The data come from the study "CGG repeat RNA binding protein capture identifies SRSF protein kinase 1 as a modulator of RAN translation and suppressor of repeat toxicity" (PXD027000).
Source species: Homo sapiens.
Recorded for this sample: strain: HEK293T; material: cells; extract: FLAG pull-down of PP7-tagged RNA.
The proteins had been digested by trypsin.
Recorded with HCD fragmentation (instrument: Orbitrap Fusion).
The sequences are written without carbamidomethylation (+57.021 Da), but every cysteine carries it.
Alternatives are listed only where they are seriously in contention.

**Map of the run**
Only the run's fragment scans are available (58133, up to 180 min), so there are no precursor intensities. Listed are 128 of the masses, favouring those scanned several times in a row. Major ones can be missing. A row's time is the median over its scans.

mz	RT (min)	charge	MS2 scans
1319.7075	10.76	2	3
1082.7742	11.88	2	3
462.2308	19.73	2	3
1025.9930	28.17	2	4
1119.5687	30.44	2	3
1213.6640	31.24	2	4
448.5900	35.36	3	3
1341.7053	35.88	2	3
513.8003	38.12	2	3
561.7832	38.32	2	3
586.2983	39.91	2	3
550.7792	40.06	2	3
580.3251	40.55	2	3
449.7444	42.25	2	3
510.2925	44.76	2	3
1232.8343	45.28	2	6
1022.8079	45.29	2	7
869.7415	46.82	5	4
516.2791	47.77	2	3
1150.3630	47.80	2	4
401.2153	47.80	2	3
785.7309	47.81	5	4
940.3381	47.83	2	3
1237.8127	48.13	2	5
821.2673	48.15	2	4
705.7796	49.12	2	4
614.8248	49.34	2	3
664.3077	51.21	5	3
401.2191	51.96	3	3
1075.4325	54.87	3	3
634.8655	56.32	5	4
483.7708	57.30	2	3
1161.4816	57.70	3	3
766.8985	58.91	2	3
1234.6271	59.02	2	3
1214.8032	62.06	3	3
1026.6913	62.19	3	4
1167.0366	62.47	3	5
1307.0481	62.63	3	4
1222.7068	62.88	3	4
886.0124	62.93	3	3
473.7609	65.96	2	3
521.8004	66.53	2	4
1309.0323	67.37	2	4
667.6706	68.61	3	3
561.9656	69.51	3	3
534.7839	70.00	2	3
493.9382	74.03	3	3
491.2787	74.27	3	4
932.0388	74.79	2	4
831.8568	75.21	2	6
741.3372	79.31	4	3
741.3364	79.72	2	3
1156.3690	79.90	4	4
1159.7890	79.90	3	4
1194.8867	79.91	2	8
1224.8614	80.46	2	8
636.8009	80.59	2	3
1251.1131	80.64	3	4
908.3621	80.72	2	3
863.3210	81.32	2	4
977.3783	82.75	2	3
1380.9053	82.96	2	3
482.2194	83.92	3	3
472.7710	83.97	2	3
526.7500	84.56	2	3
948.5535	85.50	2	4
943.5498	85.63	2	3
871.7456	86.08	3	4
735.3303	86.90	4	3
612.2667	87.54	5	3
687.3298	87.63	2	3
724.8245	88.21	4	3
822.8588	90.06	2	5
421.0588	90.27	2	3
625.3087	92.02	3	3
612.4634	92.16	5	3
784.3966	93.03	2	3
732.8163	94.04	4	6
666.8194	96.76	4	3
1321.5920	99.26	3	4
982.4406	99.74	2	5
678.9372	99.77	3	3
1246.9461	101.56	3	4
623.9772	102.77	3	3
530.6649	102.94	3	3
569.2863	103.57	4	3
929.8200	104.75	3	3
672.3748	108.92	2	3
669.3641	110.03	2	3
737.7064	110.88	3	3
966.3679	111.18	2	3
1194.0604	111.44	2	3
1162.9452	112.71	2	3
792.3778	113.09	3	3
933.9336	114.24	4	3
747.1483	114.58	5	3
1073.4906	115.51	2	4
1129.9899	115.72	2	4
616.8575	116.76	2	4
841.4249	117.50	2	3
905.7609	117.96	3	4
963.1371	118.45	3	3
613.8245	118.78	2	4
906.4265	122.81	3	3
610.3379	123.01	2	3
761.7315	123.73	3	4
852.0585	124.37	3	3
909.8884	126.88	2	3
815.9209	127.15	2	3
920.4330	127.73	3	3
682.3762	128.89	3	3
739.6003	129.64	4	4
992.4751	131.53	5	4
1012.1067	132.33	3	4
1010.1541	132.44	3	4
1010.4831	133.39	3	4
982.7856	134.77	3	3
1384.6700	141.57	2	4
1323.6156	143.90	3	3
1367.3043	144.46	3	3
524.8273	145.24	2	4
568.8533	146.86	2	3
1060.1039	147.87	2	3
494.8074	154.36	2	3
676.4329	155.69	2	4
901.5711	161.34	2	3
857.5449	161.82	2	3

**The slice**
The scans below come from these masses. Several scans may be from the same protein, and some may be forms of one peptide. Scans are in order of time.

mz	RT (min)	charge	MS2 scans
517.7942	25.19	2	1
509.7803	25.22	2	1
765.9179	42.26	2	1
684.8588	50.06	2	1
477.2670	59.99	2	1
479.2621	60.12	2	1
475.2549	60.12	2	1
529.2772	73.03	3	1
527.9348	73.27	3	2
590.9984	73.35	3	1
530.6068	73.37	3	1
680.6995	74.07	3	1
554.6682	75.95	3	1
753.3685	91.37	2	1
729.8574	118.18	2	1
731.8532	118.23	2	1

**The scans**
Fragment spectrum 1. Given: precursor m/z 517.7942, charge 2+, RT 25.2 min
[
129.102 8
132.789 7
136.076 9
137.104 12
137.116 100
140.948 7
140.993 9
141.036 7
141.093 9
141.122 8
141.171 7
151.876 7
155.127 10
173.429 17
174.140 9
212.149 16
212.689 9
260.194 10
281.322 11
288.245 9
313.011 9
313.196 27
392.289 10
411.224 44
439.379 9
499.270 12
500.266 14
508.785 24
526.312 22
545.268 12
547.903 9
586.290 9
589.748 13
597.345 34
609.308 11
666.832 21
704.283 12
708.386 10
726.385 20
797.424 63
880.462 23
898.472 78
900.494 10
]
Hits:
1) K[+8.0142]TAEAGGVTGK[+8.0142] (confident)
Protein: Poly [ADP-ribose] polymerase 1 (PARP1, P09874)
Assignments: {"137.12": "y1-H2O", "155.13": "y1", "212.15": "y2", "313.20": "y3", "508.79": "parent-H2O++", "526.31": "y6", "597.35": "y7", "726.39": "y8", "797.42": "y9", "880.46": "b10", "898.47": "y10"}

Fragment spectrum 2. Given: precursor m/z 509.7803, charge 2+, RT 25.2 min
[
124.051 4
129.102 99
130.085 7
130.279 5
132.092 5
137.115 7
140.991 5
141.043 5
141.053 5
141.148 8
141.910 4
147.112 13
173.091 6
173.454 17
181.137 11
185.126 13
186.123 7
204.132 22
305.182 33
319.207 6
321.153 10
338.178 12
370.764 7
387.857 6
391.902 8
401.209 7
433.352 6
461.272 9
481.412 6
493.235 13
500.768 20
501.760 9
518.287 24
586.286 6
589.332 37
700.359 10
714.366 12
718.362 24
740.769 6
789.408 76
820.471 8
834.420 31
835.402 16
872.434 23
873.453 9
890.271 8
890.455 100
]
Hits:
1) KTAEAGGVTGK (confident)
Protein: Poly [ADP-ribose] polymerase 1 (PARP1, P09874)
Assignments: {"129.10": "y1-H2O", "130.09": "y1-NH3", "147.11": "y1", "173.09": "int TA", "186.12": "y2-H2O", "204.13": "y2", "305.18": "y3", "461.27": "y5", "500.77": "parent-H2O++", "518.29": "y6", "589.33": "y7", "700.36": "y8-H2O", "714.37": "b8", "718.36": "y8", "789.41": "y9", "872.43": "b10", "890.46": "y10"}

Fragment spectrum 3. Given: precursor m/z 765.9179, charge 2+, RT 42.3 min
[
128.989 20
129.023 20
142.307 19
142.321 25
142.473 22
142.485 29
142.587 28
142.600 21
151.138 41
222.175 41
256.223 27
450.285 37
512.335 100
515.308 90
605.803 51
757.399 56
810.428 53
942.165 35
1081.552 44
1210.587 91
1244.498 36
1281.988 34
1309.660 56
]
Hits:
1) R[+6.0201]K[+4.0251]GDEVDGVDEVAK[+4.0251] (leaning)
Protein: Poly [ADP-ribose] polymerase 1 (PARP1, P09874), if the peptide is right
Assignments: {"151.14": "y1", "222.18": "y2", "450.29": "y4", "605.80": "b11++", "757.40": "parent-NH3++", "810.43": "b7", "1081.55": "b10", "1210.59": "b11", "1309.66": "b12"}

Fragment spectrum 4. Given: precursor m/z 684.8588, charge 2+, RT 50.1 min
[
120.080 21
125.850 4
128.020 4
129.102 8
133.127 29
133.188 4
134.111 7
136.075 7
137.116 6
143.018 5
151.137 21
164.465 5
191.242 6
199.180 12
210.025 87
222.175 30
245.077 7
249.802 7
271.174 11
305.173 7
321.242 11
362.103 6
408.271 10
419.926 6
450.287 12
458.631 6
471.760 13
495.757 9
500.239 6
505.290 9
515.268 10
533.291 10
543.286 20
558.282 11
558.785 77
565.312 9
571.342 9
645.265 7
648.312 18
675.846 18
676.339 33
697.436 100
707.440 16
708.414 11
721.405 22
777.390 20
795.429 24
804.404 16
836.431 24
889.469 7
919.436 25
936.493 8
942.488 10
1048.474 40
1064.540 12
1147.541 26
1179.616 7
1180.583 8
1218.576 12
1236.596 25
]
Hits:
1) K[+4.0251]GDEVDGVDEVAK[+4.0251] (confident)
Protein: Poly [ADP-ribose] polymerase 1 (PARP1, P09874)
Assignments: {"133.13": "y1-H2O", "134.11": "y1-NH3", "151.14": "y1", "222.18": "y2", "305.17": "b3", "321.24": "y3", "450.29": "y4", "505.29": "a5", "515.27": "b5-H2O", "533.29": "b5", "565.31": "y5", "648.31": "b6", "675.85": "parent-H2O++", "676.34": "parent-NH3++", "721.41": "y7", "804.40": "b8", "836.43": "y8", "919.44": "b9", "1048.47": "b10", "1064.54": "y10", "1147.54": "b11", "1218.58": "b12", "1236.60": "y12"}

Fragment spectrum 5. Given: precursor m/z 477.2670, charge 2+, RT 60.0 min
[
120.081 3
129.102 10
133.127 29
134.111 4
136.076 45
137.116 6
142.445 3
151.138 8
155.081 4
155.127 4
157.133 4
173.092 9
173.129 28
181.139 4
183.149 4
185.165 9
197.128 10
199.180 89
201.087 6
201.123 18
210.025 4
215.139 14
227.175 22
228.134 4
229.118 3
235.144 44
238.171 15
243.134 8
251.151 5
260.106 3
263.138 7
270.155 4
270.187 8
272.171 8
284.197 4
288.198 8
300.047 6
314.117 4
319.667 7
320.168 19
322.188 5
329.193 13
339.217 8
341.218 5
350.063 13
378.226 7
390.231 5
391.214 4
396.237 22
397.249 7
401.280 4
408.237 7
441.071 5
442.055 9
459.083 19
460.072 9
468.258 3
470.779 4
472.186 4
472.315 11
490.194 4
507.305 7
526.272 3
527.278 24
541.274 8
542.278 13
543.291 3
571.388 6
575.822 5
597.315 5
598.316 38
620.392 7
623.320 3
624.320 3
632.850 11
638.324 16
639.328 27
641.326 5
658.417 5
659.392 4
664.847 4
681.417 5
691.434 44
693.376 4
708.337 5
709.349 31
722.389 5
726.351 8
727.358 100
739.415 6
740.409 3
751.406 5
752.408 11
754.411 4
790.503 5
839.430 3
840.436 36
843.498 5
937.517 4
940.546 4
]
Hits:
1) LLEAMGTSK[+4.0251] (confident)
Protein: Protein FAM32A (FAM32A, Q9Y421)
Assignments: {"133.13": "y1-H2O", "134.11": "y1-NH3", "151.14": "y1", "199.18": "a2", "227.18": "b2", "238.17": "y2", "260.11": "int AMG", "322.19": "y3-NH3", "339.22": "y3", "378.23": "y4-H2O", "396.24": "y4", "468.26": "parent-H2O++", "527.28": "y5", "598.32": "y6", "709.35": "y7-H2O", "727.36": "y7", "840.44": "y8"}

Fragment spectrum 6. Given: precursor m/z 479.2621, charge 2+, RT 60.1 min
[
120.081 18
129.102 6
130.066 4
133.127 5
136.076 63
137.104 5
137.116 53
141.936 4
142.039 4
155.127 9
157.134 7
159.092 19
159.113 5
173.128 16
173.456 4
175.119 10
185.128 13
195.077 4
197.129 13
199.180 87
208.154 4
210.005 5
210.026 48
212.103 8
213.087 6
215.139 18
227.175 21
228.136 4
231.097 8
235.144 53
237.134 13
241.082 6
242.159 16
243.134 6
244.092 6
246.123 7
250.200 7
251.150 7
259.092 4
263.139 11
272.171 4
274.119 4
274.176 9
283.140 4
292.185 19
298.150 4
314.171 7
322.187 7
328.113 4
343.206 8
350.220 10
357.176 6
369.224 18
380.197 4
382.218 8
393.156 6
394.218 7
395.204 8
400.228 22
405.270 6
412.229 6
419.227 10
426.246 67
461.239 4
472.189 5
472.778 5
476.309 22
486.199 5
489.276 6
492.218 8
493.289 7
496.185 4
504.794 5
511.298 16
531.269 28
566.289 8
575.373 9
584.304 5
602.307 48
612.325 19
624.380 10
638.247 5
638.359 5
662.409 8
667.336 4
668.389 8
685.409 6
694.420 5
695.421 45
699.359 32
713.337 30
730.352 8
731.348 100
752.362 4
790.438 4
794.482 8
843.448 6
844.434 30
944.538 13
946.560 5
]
Relative to scan 5, the neutral mass is about 3.99 Da heavier. Recurring here: that scan's b2. Shifted by that mass: scan 5's y1 to 155.13, y2 to 242.16, y3 to 343.21, y4 to 400.23, y5 to 531.27.
Hits:
1) LLEAMGTSK[+8.0142] (confident)
Protein: Protein FAM32A (FAM32A, Q9Y421)
Assignments: {"137.12": "y1-H2O", "155.13": "y1", "199.18": "a2", "227.18": "b2", "242.16": "y2", "314.17": "int LEA", "343.21": "y3", "357.18": "y7-H2O++", "382.22": "y4-H2O", "400.23": "y4", "531.27": "y5", "602.31": "y6", "713.34": "y7-H2O", "731.35": "y7", "844.43": "y8"}

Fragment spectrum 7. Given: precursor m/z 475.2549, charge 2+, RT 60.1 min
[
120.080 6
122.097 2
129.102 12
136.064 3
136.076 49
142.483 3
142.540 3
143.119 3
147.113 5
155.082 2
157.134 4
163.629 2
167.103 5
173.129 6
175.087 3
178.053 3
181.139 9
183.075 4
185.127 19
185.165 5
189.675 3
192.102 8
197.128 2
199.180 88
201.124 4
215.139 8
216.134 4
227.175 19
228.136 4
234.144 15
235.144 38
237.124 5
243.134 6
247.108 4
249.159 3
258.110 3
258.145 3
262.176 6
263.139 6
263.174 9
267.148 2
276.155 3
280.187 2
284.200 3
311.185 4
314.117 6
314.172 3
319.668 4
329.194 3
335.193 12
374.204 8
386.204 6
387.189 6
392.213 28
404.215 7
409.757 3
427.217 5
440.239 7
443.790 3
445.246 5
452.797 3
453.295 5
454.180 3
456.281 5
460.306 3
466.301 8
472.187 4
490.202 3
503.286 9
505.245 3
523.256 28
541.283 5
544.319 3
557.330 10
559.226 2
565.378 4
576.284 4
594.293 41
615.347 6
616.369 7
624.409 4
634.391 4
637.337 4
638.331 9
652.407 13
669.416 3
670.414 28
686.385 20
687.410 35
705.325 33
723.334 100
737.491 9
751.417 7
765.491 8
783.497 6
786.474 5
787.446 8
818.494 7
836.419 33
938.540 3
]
Compared with scan 5, the neutral mass is about 4.02 Da lighter. The peaks in common include that scan's b2. Shifted by that mass: that scan's y1 to 147.11, y2 to 234.14, y3 to 335.19, y4 to 392.21, y5 to 523.26.
Hits:
1) LLEAMGTSK (confident)
Protein: Protein FAM32A (FAM32A, Q9Y421)
Assignments: {"129.10": "y1-H2O", "147.11": "y1", "199.18": "a2", "215.14": "int LE-CO", "216.13": "y2-H2O", "227.18": "b2", "234.14": "y2", "243.13": "int LE", "314.17": "int LEA", "335.19": "y3", "374.20": "y4-H2O", "392.21": "y4", "505.25": "y5-H2O", "523.26": "y5", "576.28": "y6-H2O", "594.29": "y6", "705.33": "y7-H2O", "723.33": "y7", "836.42": "y8"}

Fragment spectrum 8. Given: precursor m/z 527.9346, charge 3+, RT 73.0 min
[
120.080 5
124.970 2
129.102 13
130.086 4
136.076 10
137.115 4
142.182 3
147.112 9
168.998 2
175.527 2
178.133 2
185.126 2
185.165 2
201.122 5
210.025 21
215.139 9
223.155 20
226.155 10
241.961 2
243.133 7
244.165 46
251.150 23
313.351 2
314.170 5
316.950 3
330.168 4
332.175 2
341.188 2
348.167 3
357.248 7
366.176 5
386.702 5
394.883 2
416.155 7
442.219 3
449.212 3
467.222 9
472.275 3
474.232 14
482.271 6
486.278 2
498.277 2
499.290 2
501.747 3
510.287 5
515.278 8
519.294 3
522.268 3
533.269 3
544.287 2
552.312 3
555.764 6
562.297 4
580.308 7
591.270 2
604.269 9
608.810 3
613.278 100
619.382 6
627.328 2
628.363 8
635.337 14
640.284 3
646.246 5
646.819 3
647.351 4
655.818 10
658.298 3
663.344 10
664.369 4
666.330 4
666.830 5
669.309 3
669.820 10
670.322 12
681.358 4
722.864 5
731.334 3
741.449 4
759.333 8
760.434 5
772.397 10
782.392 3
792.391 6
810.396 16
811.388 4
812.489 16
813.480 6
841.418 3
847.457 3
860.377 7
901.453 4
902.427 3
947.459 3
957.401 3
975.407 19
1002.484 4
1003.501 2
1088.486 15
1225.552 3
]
Hits:
1) HLDTLTEHYDIPK (confident)
Protein: Protein FAM32A (FAM32A, Q9Y421)
Assignments: {"129.10": "y1-H2O", "130.09": "y1-NH3", "136.08": "immonium Y", "147.11": "y1", "215.14": "int TL", "223.16": "a2", "226.16": "y2-H2O", "244.17": "y2", "251.15": "b2", "330.17": "int LDT", "332.18": "b6-H2O++", "348.17": "b3-H2O", "357.25": "y3", "366.18": "b3", "386.70": "y6++", "416.16": "int HYD", "442.22": "y7-H2O++", "449.21": "b4-H2O", "467.22": "b4", "472.28": "y4", "474.23": "b8++", "501.75": "y8++", "552.31": "a5", "555.76": "b9++", "562.30": "b5-H2O", "580.31": "b5", "604.27": "b10-H2O++", "608.81": "y10++", "613.28": "b10++", "635.34": "y5", "663.34": "b6-H2O", "666.33": "y11++", "666.83": "y11++ isotope", "669.82": "b11++", "670.32": "b11++ isotope", "681.36": "b6", "722.86": "y12++", "772.40": "y6", "792.39": "b7-H2O", "810.40": "b7", "947.46": "b8", "1002.48": "y8", "1225.55": "b10"}

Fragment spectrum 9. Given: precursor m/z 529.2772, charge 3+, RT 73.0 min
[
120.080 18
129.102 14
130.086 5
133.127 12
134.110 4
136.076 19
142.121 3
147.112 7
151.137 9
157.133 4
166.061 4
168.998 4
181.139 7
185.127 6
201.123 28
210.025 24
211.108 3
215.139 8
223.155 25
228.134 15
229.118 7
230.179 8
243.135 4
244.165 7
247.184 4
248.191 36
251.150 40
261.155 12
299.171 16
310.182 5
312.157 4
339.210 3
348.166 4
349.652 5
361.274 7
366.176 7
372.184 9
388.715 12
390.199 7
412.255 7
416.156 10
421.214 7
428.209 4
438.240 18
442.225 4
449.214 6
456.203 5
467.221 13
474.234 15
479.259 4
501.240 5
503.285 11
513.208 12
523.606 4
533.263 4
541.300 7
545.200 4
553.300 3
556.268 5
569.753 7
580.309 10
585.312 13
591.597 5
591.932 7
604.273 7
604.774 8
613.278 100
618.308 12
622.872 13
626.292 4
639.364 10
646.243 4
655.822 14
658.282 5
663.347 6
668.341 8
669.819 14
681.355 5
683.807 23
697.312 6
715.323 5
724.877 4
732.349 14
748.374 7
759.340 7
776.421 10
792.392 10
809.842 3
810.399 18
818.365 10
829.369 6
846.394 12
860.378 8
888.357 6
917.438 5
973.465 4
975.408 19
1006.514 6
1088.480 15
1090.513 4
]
Compared with scan 8, the neutral mass is about 4.03 Da heavier. Shared peaks include scan 8's b3, b4, b5, b6, b7, b8++, b10++ and b11++. Moved by the same mass: that scan's y1 to 151.14, y2 to 248.19, y3 to 361.27, y5 to 639.36, y6 to 776.42.
Hits:
1) HLDTLTEHYDIPK[+4.0251] (confident)
Protein: Protein FAM32A (FAM32A, Q9Y421)
Assignments: {"133.13": "y1-H2O", "134.11": "y1-NH3", "136.08": "immonium Y", "151.14": "y1", "181.14": "y3++", "201.12": "int LD-CO", "215.14": "int TL", "223.16": "a2", "229.12": "int LD", "230.18": "y2-H2O", "248.19": "y2", "251.15": "b2", "348.17": "b3-H2O", "361.27": "y3", "366.18": "b3", "388.72": "y6++", "416.16": "int HYD", "449.21": "b4-H2O", "467.22": "b4", "474.23": "b8++", "523.61": "parent-NH3+++", "545.20": "int EHYD", "580.31": "b5", "604.27": "b10-H2O++", "604.77": "b10-H2O++ isotope", "613.28": "b10++", "639.36": "y5", "663.35": "b6-H2O", "668.34": "y11++", "669.82": "b11++", "681.36": "b6", "724.88": "y12++", "776.42": "y6", "792.39": "b7-H2O", "810.40": "b7", "1006.51": "y8"}

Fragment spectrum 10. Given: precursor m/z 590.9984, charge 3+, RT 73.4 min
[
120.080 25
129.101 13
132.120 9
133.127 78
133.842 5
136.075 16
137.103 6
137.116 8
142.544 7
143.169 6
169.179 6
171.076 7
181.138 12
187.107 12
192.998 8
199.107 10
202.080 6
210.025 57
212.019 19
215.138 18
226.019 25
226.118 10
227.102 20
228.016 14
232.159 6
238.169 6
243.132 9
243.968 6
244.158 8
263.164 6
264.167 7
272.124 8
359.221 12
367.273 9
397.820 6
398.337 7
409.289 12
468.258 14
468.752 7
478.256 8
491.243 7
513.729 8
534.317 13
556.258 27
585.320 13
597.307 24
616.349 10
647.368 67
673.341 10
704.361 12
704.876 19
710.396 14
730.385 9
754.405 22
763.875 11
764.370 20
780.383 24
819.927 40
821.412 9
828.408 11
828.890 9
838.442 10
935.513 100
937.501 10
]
Hits:
1) K[+4.0251]MVDPEK[+4.0251]PQLGMIDR[+6.0201] (confident)
Protein: Poly [ADP-ribose] polymerase 1 (PARP1, P09874)
Assignments: {"181.14": "y1", "264.17": "b2", "359.22": "int PEK[+4.0251]", "468.26": "y8++", "478.26": "b4", "534.32": "y9++", "585.32": "parent-NH3+++", "597.31": "y5", "616.35": "b11++", "647.37": "y11++", "704.36": "b6", "704.88": "y12++", "710.40": "y6", "754.41": "y13++", "819.93": "y14++", "838.44": "y7", "935.51": "y8"}

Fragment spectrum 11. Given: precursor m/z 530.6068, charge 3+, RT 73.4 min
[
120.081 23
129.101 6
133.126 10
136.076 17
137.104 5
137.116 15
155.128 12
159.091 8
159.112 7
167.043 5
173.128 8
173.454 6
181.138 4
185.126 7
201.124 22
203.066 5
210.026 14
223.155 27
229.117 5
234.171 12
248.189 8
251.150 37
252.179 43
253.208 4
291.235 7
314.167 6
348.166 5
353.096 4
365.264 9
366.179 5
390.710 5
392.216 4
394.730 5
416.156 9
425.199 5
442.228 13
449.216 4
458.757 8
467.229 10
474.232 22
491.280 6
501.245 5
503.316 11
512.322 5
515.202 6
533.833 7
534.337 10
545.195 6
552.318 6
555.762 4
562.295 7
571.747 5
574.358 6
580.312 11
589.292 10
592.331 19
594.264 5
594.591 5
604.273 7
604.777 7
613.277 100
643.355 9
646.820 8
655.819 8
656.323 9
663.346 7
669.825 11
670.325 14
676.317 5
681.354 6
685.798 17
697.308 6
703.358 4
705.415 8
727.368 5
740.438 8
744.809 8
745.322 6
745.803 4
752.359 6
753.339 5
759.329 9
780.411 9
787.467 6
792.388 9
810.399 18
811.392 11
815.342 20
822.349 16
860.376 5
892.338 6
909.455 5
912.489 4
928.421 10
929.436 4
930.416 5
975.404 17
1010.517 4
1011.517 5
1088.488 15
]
Against scan 8, the neutral mass is about 8.02 Da heavier. Shared peaks include scan 8's b4, b5, b6, b7, b8++, b9++, b10++ and b11++. Shifted by that mass: that scan's y1 to 155.13, y2 to 252.18, y3 to 365.26, y5 to 643.36, y6 to 780.41.
Hits:
1) HLDTLTEHYDIPK[+8.0142] (confident)
Protein: Protein FAM32A (FAM32A, Q9Y421)
Assignments: {"136.08": "immonium Y", "137.12": "y1-H2O", "155.13": "y1", "201.12": "int LD-CO", "223.16": "a2", "229.12": "int LD", "234.17": "y2-H2O", "251.15": "b2", "252.18": "y2", "348.17": "b3-H2O", "365.26": "y3", "366.18": "b3", "390.71": "y6++", "416.16": "int HYD", "449.22": "b4-H2O", "467.23": "b4", "474.23": "b8++", "545.20": "int EHYD", "555.76": "b9++", "562.30": "y9++", "580.31": "b5", "604.27": "b10-H2O++", "604.78": "b10-H2O++ isotope", "613.28": "b10++", "643.36": "y5", "663.35": "b6-H2O", "669.83": "b11++", "670.33": "y11++", "681.35": "b6", "780.41": "y6", "792.39": "b7-H2O", "810.40": "b7", "909.46": "y7", "929.44": "b8-H2O", "1010.52": "y8", "1011.52": "y8 isotope"}

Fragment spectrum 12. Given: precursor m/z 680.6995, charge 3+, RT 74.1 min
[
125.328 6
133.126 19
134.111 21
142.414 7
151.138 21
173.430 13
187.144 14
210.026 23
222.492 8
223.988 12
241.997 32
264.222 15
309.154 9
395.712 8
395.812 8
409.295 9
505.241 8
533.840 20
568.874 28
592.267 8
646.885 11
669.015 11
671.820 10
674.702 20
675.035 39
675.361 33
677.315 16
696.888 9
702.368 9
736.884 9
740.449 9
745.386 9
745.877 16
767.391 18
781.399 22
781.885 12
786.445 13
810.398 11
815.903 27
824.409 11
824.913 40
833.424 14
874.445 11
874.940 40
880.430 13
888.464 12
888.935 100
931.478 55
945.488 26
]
Hits:
1) NR[+6.0201]EELGFR[+6.0201]PEYSASQLK[+4.0251] (fairly confident)
Protein: Poly [ADP-ribose] polymerase 1 (PARP1, P09874)
Assignments: {"133.13": "y1-H2O", "134.11": "y1-NH3", "151.14": "y1", "264.22": "y2", "674.70": "parent-H2O+++", "675.04": "parent-NH3+++", "696.89": "y12++", "702.37": "b11++", "736.88": "b12-H2O++", "745.88": "b12++", "781.40": "b13++", "815.90": "b14-H2O++", "824.91": "b14++", "880.43": "b15-NH3++", "888.94": "b15++", "945.49": "b16++"}

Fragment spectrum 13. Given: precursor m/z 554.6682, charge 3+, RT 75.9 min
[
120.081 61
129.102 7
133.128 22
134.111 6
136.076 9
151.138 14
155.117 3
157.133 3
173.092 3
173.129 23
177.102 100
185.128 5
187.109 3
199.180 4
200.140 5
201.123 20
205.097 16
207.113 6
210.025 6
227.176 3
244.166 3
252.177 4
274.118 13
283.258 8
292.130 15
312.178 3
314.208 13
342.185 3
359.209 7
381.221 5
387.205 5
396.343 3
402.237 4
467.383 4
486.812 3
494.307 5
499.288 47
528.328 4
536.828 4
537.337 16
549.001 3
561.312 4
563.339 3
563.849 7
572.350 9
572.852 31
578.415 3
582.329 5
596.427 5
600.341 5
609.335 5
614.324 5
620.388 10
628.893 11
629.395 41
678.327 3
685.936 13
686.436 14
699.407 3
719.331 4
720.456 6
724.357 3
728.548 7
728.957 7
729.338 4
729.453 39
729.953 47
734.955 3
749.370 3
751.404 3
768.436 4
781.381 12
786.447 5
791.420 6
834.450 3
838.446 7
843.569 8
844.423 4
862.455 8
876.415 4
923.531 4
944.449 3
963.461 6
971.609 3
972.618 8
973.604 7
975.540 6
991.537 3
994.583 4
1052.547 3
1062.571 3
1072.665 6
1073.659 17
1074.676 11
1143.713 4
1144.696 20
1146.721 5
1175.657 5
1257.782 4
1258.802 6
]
Hits:
1) GFSLLATEDK[+4.0251]EALK[+4.0251]K[+4.0251] (confident)
Protein: Poly [ADP-ribose] polymerase 1 (PARP1, P09874)
Assignments: {"120.08": "immonium F", "133.13": "y1-H2O", "134.11": "y1-NH3", "151.14": "y1", "157.13": "int LA-CO", "173.09": "int AT", "173.13": "int SL-CO", "177.10": "a2", "185.13": "int LA", "199.18": "int LL-CO", "201.12": "int SL", "205.10": "b2", "227.18": "int LL", "274.12": "b3-H2O", "283.26": "y2", "292.13": "b3", "314.21": "int SLL", "387.21": "b4-H2O", "396.34": "y3", "467.38": "y4", "486.81": "y8++", "528.33": "y9-H2O++", "537.34": "y9++", "563.85": "y10-H2O++", "572.85": "y10++", "578.42": "y5-H2O", "596.43": "y5", "620.39": "y11-H2O++", "629.40": "y11++", "685.94": "y12++", "686.44": "y12++ isotope", "720.46": "y13-H2O++", "728.55": "y6", "729.45": "y13++", "729.95": "y13++ isotope", "843.57": "y7", "972.62": "y8", "1073.66": "y9", "1144.70": "y10", "1257.78": "y11"}

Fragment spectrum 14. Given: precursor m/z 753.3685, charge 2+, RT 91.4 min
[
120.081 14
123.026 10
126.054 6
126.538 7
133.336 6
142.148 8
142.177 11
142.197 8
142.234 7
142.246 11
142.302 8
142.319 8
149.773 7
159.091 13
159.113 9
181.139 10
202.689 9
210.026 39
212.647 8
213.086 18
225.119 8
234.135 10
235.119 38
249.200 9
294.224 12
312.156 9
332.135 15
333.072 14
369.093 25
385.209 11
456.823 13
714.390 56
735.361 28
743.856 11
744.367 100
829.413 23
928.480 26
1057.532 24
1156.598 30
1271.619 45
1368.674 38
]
Hits:
1) HPDVEVDGFSELR[+6.0201] (confident)
Protein: Poly [ADP-ribose] polymerase 1 (PARP1, P09874)
Assignments: {"120.08": "immonium F", "181.14": "y1", "213.09": "int PD", "235.12": "b2", "294.22": "y2", "312.16": "int PDV", "332.14": "b3-H2O", "714.39": "y6", "744.37": "parent-H2O++", "829.41": "y7", "928.48": "y8", "1057.53": "y9", "1156.60": "y10", "1271.62": "y11", "1368.67": "y12"}

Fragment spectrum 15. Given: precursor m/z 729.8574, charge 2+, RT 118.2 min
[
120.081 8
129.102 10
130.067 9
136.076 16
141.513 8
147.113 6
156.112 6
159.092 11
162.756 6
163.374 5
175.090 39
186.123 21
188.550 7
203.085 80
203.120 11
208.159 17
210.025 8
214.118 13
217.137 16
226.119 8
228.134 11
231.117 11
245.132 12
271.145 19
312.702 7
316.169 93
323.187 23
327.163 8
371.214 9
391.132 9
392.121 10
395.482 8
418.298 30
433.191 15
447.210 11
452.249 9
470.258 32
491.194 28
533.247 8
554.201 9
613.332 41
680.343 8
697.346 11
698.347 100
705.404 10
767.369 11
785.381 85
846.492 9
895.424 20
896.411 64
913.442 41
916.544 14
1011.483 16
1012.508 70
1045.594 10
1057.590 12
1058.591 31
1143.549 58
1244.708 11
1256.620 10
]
Hits:
1) MAIMVQSPMFDGK[+4.0251] (confident)
Protein: Poly [ADP-ribose] polymerase 1 (PARP1, P09874)
Assignments: {"120.08": "immonium F", "175.09": "a2", "203.09": "b2", "203.12": "int MV-CO", "208.16": "y2", "217.14": "int IM-CO", "228.13": "int VQ", "231.12": "int MV", "245.13": "int IM", "316.17": "b3", "323.19": "y3", "447.21": "b4", "452.25": "y4-H2O", "470.26": "y4", "491.19": "int PMFD", "680.34": "y6-H2O", "698.35": "y6", "767.37": "y7-H2O", "785.38": "y7", "895.42": "y8-H2O", "896.41": "y8-NH3", "913.44": "y8", "1012.51": "y9", "1143.55": "y10"}

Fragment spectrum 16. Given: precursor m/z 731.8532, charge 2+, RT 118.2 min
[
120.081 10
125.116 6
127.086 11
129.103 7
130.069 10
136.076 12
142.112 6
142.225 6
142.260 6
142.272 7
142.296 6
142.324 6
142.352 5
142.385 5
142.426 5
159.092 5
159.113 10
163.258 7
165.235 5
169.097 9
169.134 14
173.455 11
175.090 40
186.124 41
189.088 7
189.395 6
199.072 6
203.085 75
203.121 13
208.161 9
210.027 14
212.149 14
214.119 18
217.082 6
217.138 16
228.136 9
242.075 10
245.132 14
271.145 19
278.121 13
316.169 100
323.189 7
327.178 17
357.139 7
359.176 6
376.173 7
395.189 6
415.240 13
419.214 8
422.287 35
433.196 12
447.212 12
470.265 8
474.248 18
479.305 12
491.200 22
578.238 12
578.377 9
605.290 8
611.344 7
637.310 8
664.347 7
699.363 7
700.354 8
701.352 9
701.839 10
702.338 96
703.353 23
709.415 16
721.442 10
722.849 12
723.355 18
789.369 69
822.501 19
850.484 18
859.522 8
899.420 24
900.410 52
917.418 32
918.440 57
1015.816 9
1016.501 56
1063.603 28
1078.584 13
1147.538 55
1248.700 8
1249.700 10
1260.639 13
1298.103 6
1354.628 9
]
Relative to scan 15, the neutral mass is about 3.99 Da heavier. Recurring here: that scan's b2, b3 and b4. Moved by the same mass: scan 15's y2 to 212.15, y3 to 327.18, y4 to 474.25, y6 to 702.34, y7 to 789.37.
Hits:
1) MAIMVQSPMFDGK[+8.0142] (confident)
Protein: Poly [ADP-ribose] polymerase 1 (PARP1, P09874)
Assignments: {"120.08": "immonium F", "175.09": "a2", "203.09": "b2", "212.15": "y2", "217.14": "int IM-CO", "228.14": "int VQ", "245.13": "int IM", "316.17": "b3", "327.18": "y3", "359.18": "int MVQ", "376.17": "int PMF", "395.19": "y7++", "415.24": "int AIMV", "419.21": "a4", "447.21": "b4", "474.25": "y4", "491.20": "int PMFD", "605.29": "y5", "702.34": "y6", "722.85": "parent-H2O++", "723.36": "parent-H2O++ isotope", "789.37": "y7", "899.42": "y8-H2O", "900.41": "y8-NH3", "917.42": "y8", "1016.50": "y9", "1147.54": "y10", "1260.64": "y11"}

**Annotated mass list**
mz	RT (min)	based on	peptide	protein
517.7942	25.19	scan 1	K[+8.0142]TAEAGGVTGK[+8.0142]	PARP1
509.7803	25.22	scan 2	KTAEAGGVTGK	PARP1
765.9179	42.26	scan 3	R[+6.0201]K[+4.0251]GDEVDGVDEVAK[+4.0251] (uncertain)	PARP1, if the peptide is right
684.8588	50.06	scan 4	K[+4.0251]GDEVDGVDEVAK[+4.0251]	PARP1
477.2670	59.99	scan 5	LLEAMGTSK[+4.0251]	FAM32A
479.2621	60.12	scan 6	LLEAMGTSK[+8.0142]	FAM32A
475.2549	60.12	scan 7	LLEAMGTSK	FAM32A
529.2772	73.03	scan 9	HLDTLTEHYDIPK[+4.0251]	FAM32A
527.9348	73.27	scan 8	HLDTLTEHYDIPK	FAM32A
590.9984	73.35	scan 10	K[+4.0251]MVDPEK[+4.0251]PQLGMIDR[+6.0201]	PARP1
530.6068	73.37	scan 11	HLDTLTEHYDIPK[+8.0142]	FAM32A
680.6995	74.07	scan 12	NR[+6.0201]EELGFR[+6.0201]PEYSASQLK[+4.0251]	PARP1
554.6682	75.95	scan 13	GFSLLATEDK[+4.0251]EALK[+4.0251]K[+4.0251]	PARP1
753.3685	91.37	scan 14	HPDVEVDGFSELR[+6.0201]	PARP1
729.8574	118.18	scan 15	MAIMVQSPMFDGK[+4.0251]	PARP1
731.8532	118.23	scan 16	MAIMVQSPMFDGK[+8.0142]	PARP1

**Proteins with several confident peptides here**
- Scans 1, 2, 4, 10, 12, 13, 14, 15 and 16: 7 peptides of Poly [ADP-ribose] polymerase 1 (PARP1, P09874). These scans cover residues 35-47, 66-78, 87-97, 142-156, 166-197 and 209-221 of its 1014 residues. Scan 3 may belong here too.
- Scans 5, 6, 7, 8, 9 and 11: 2 peptides of Protein FAM32A (FAM32A, Q9Y421). These scans cover residues 37-45 and 95-107 of its 112 residues.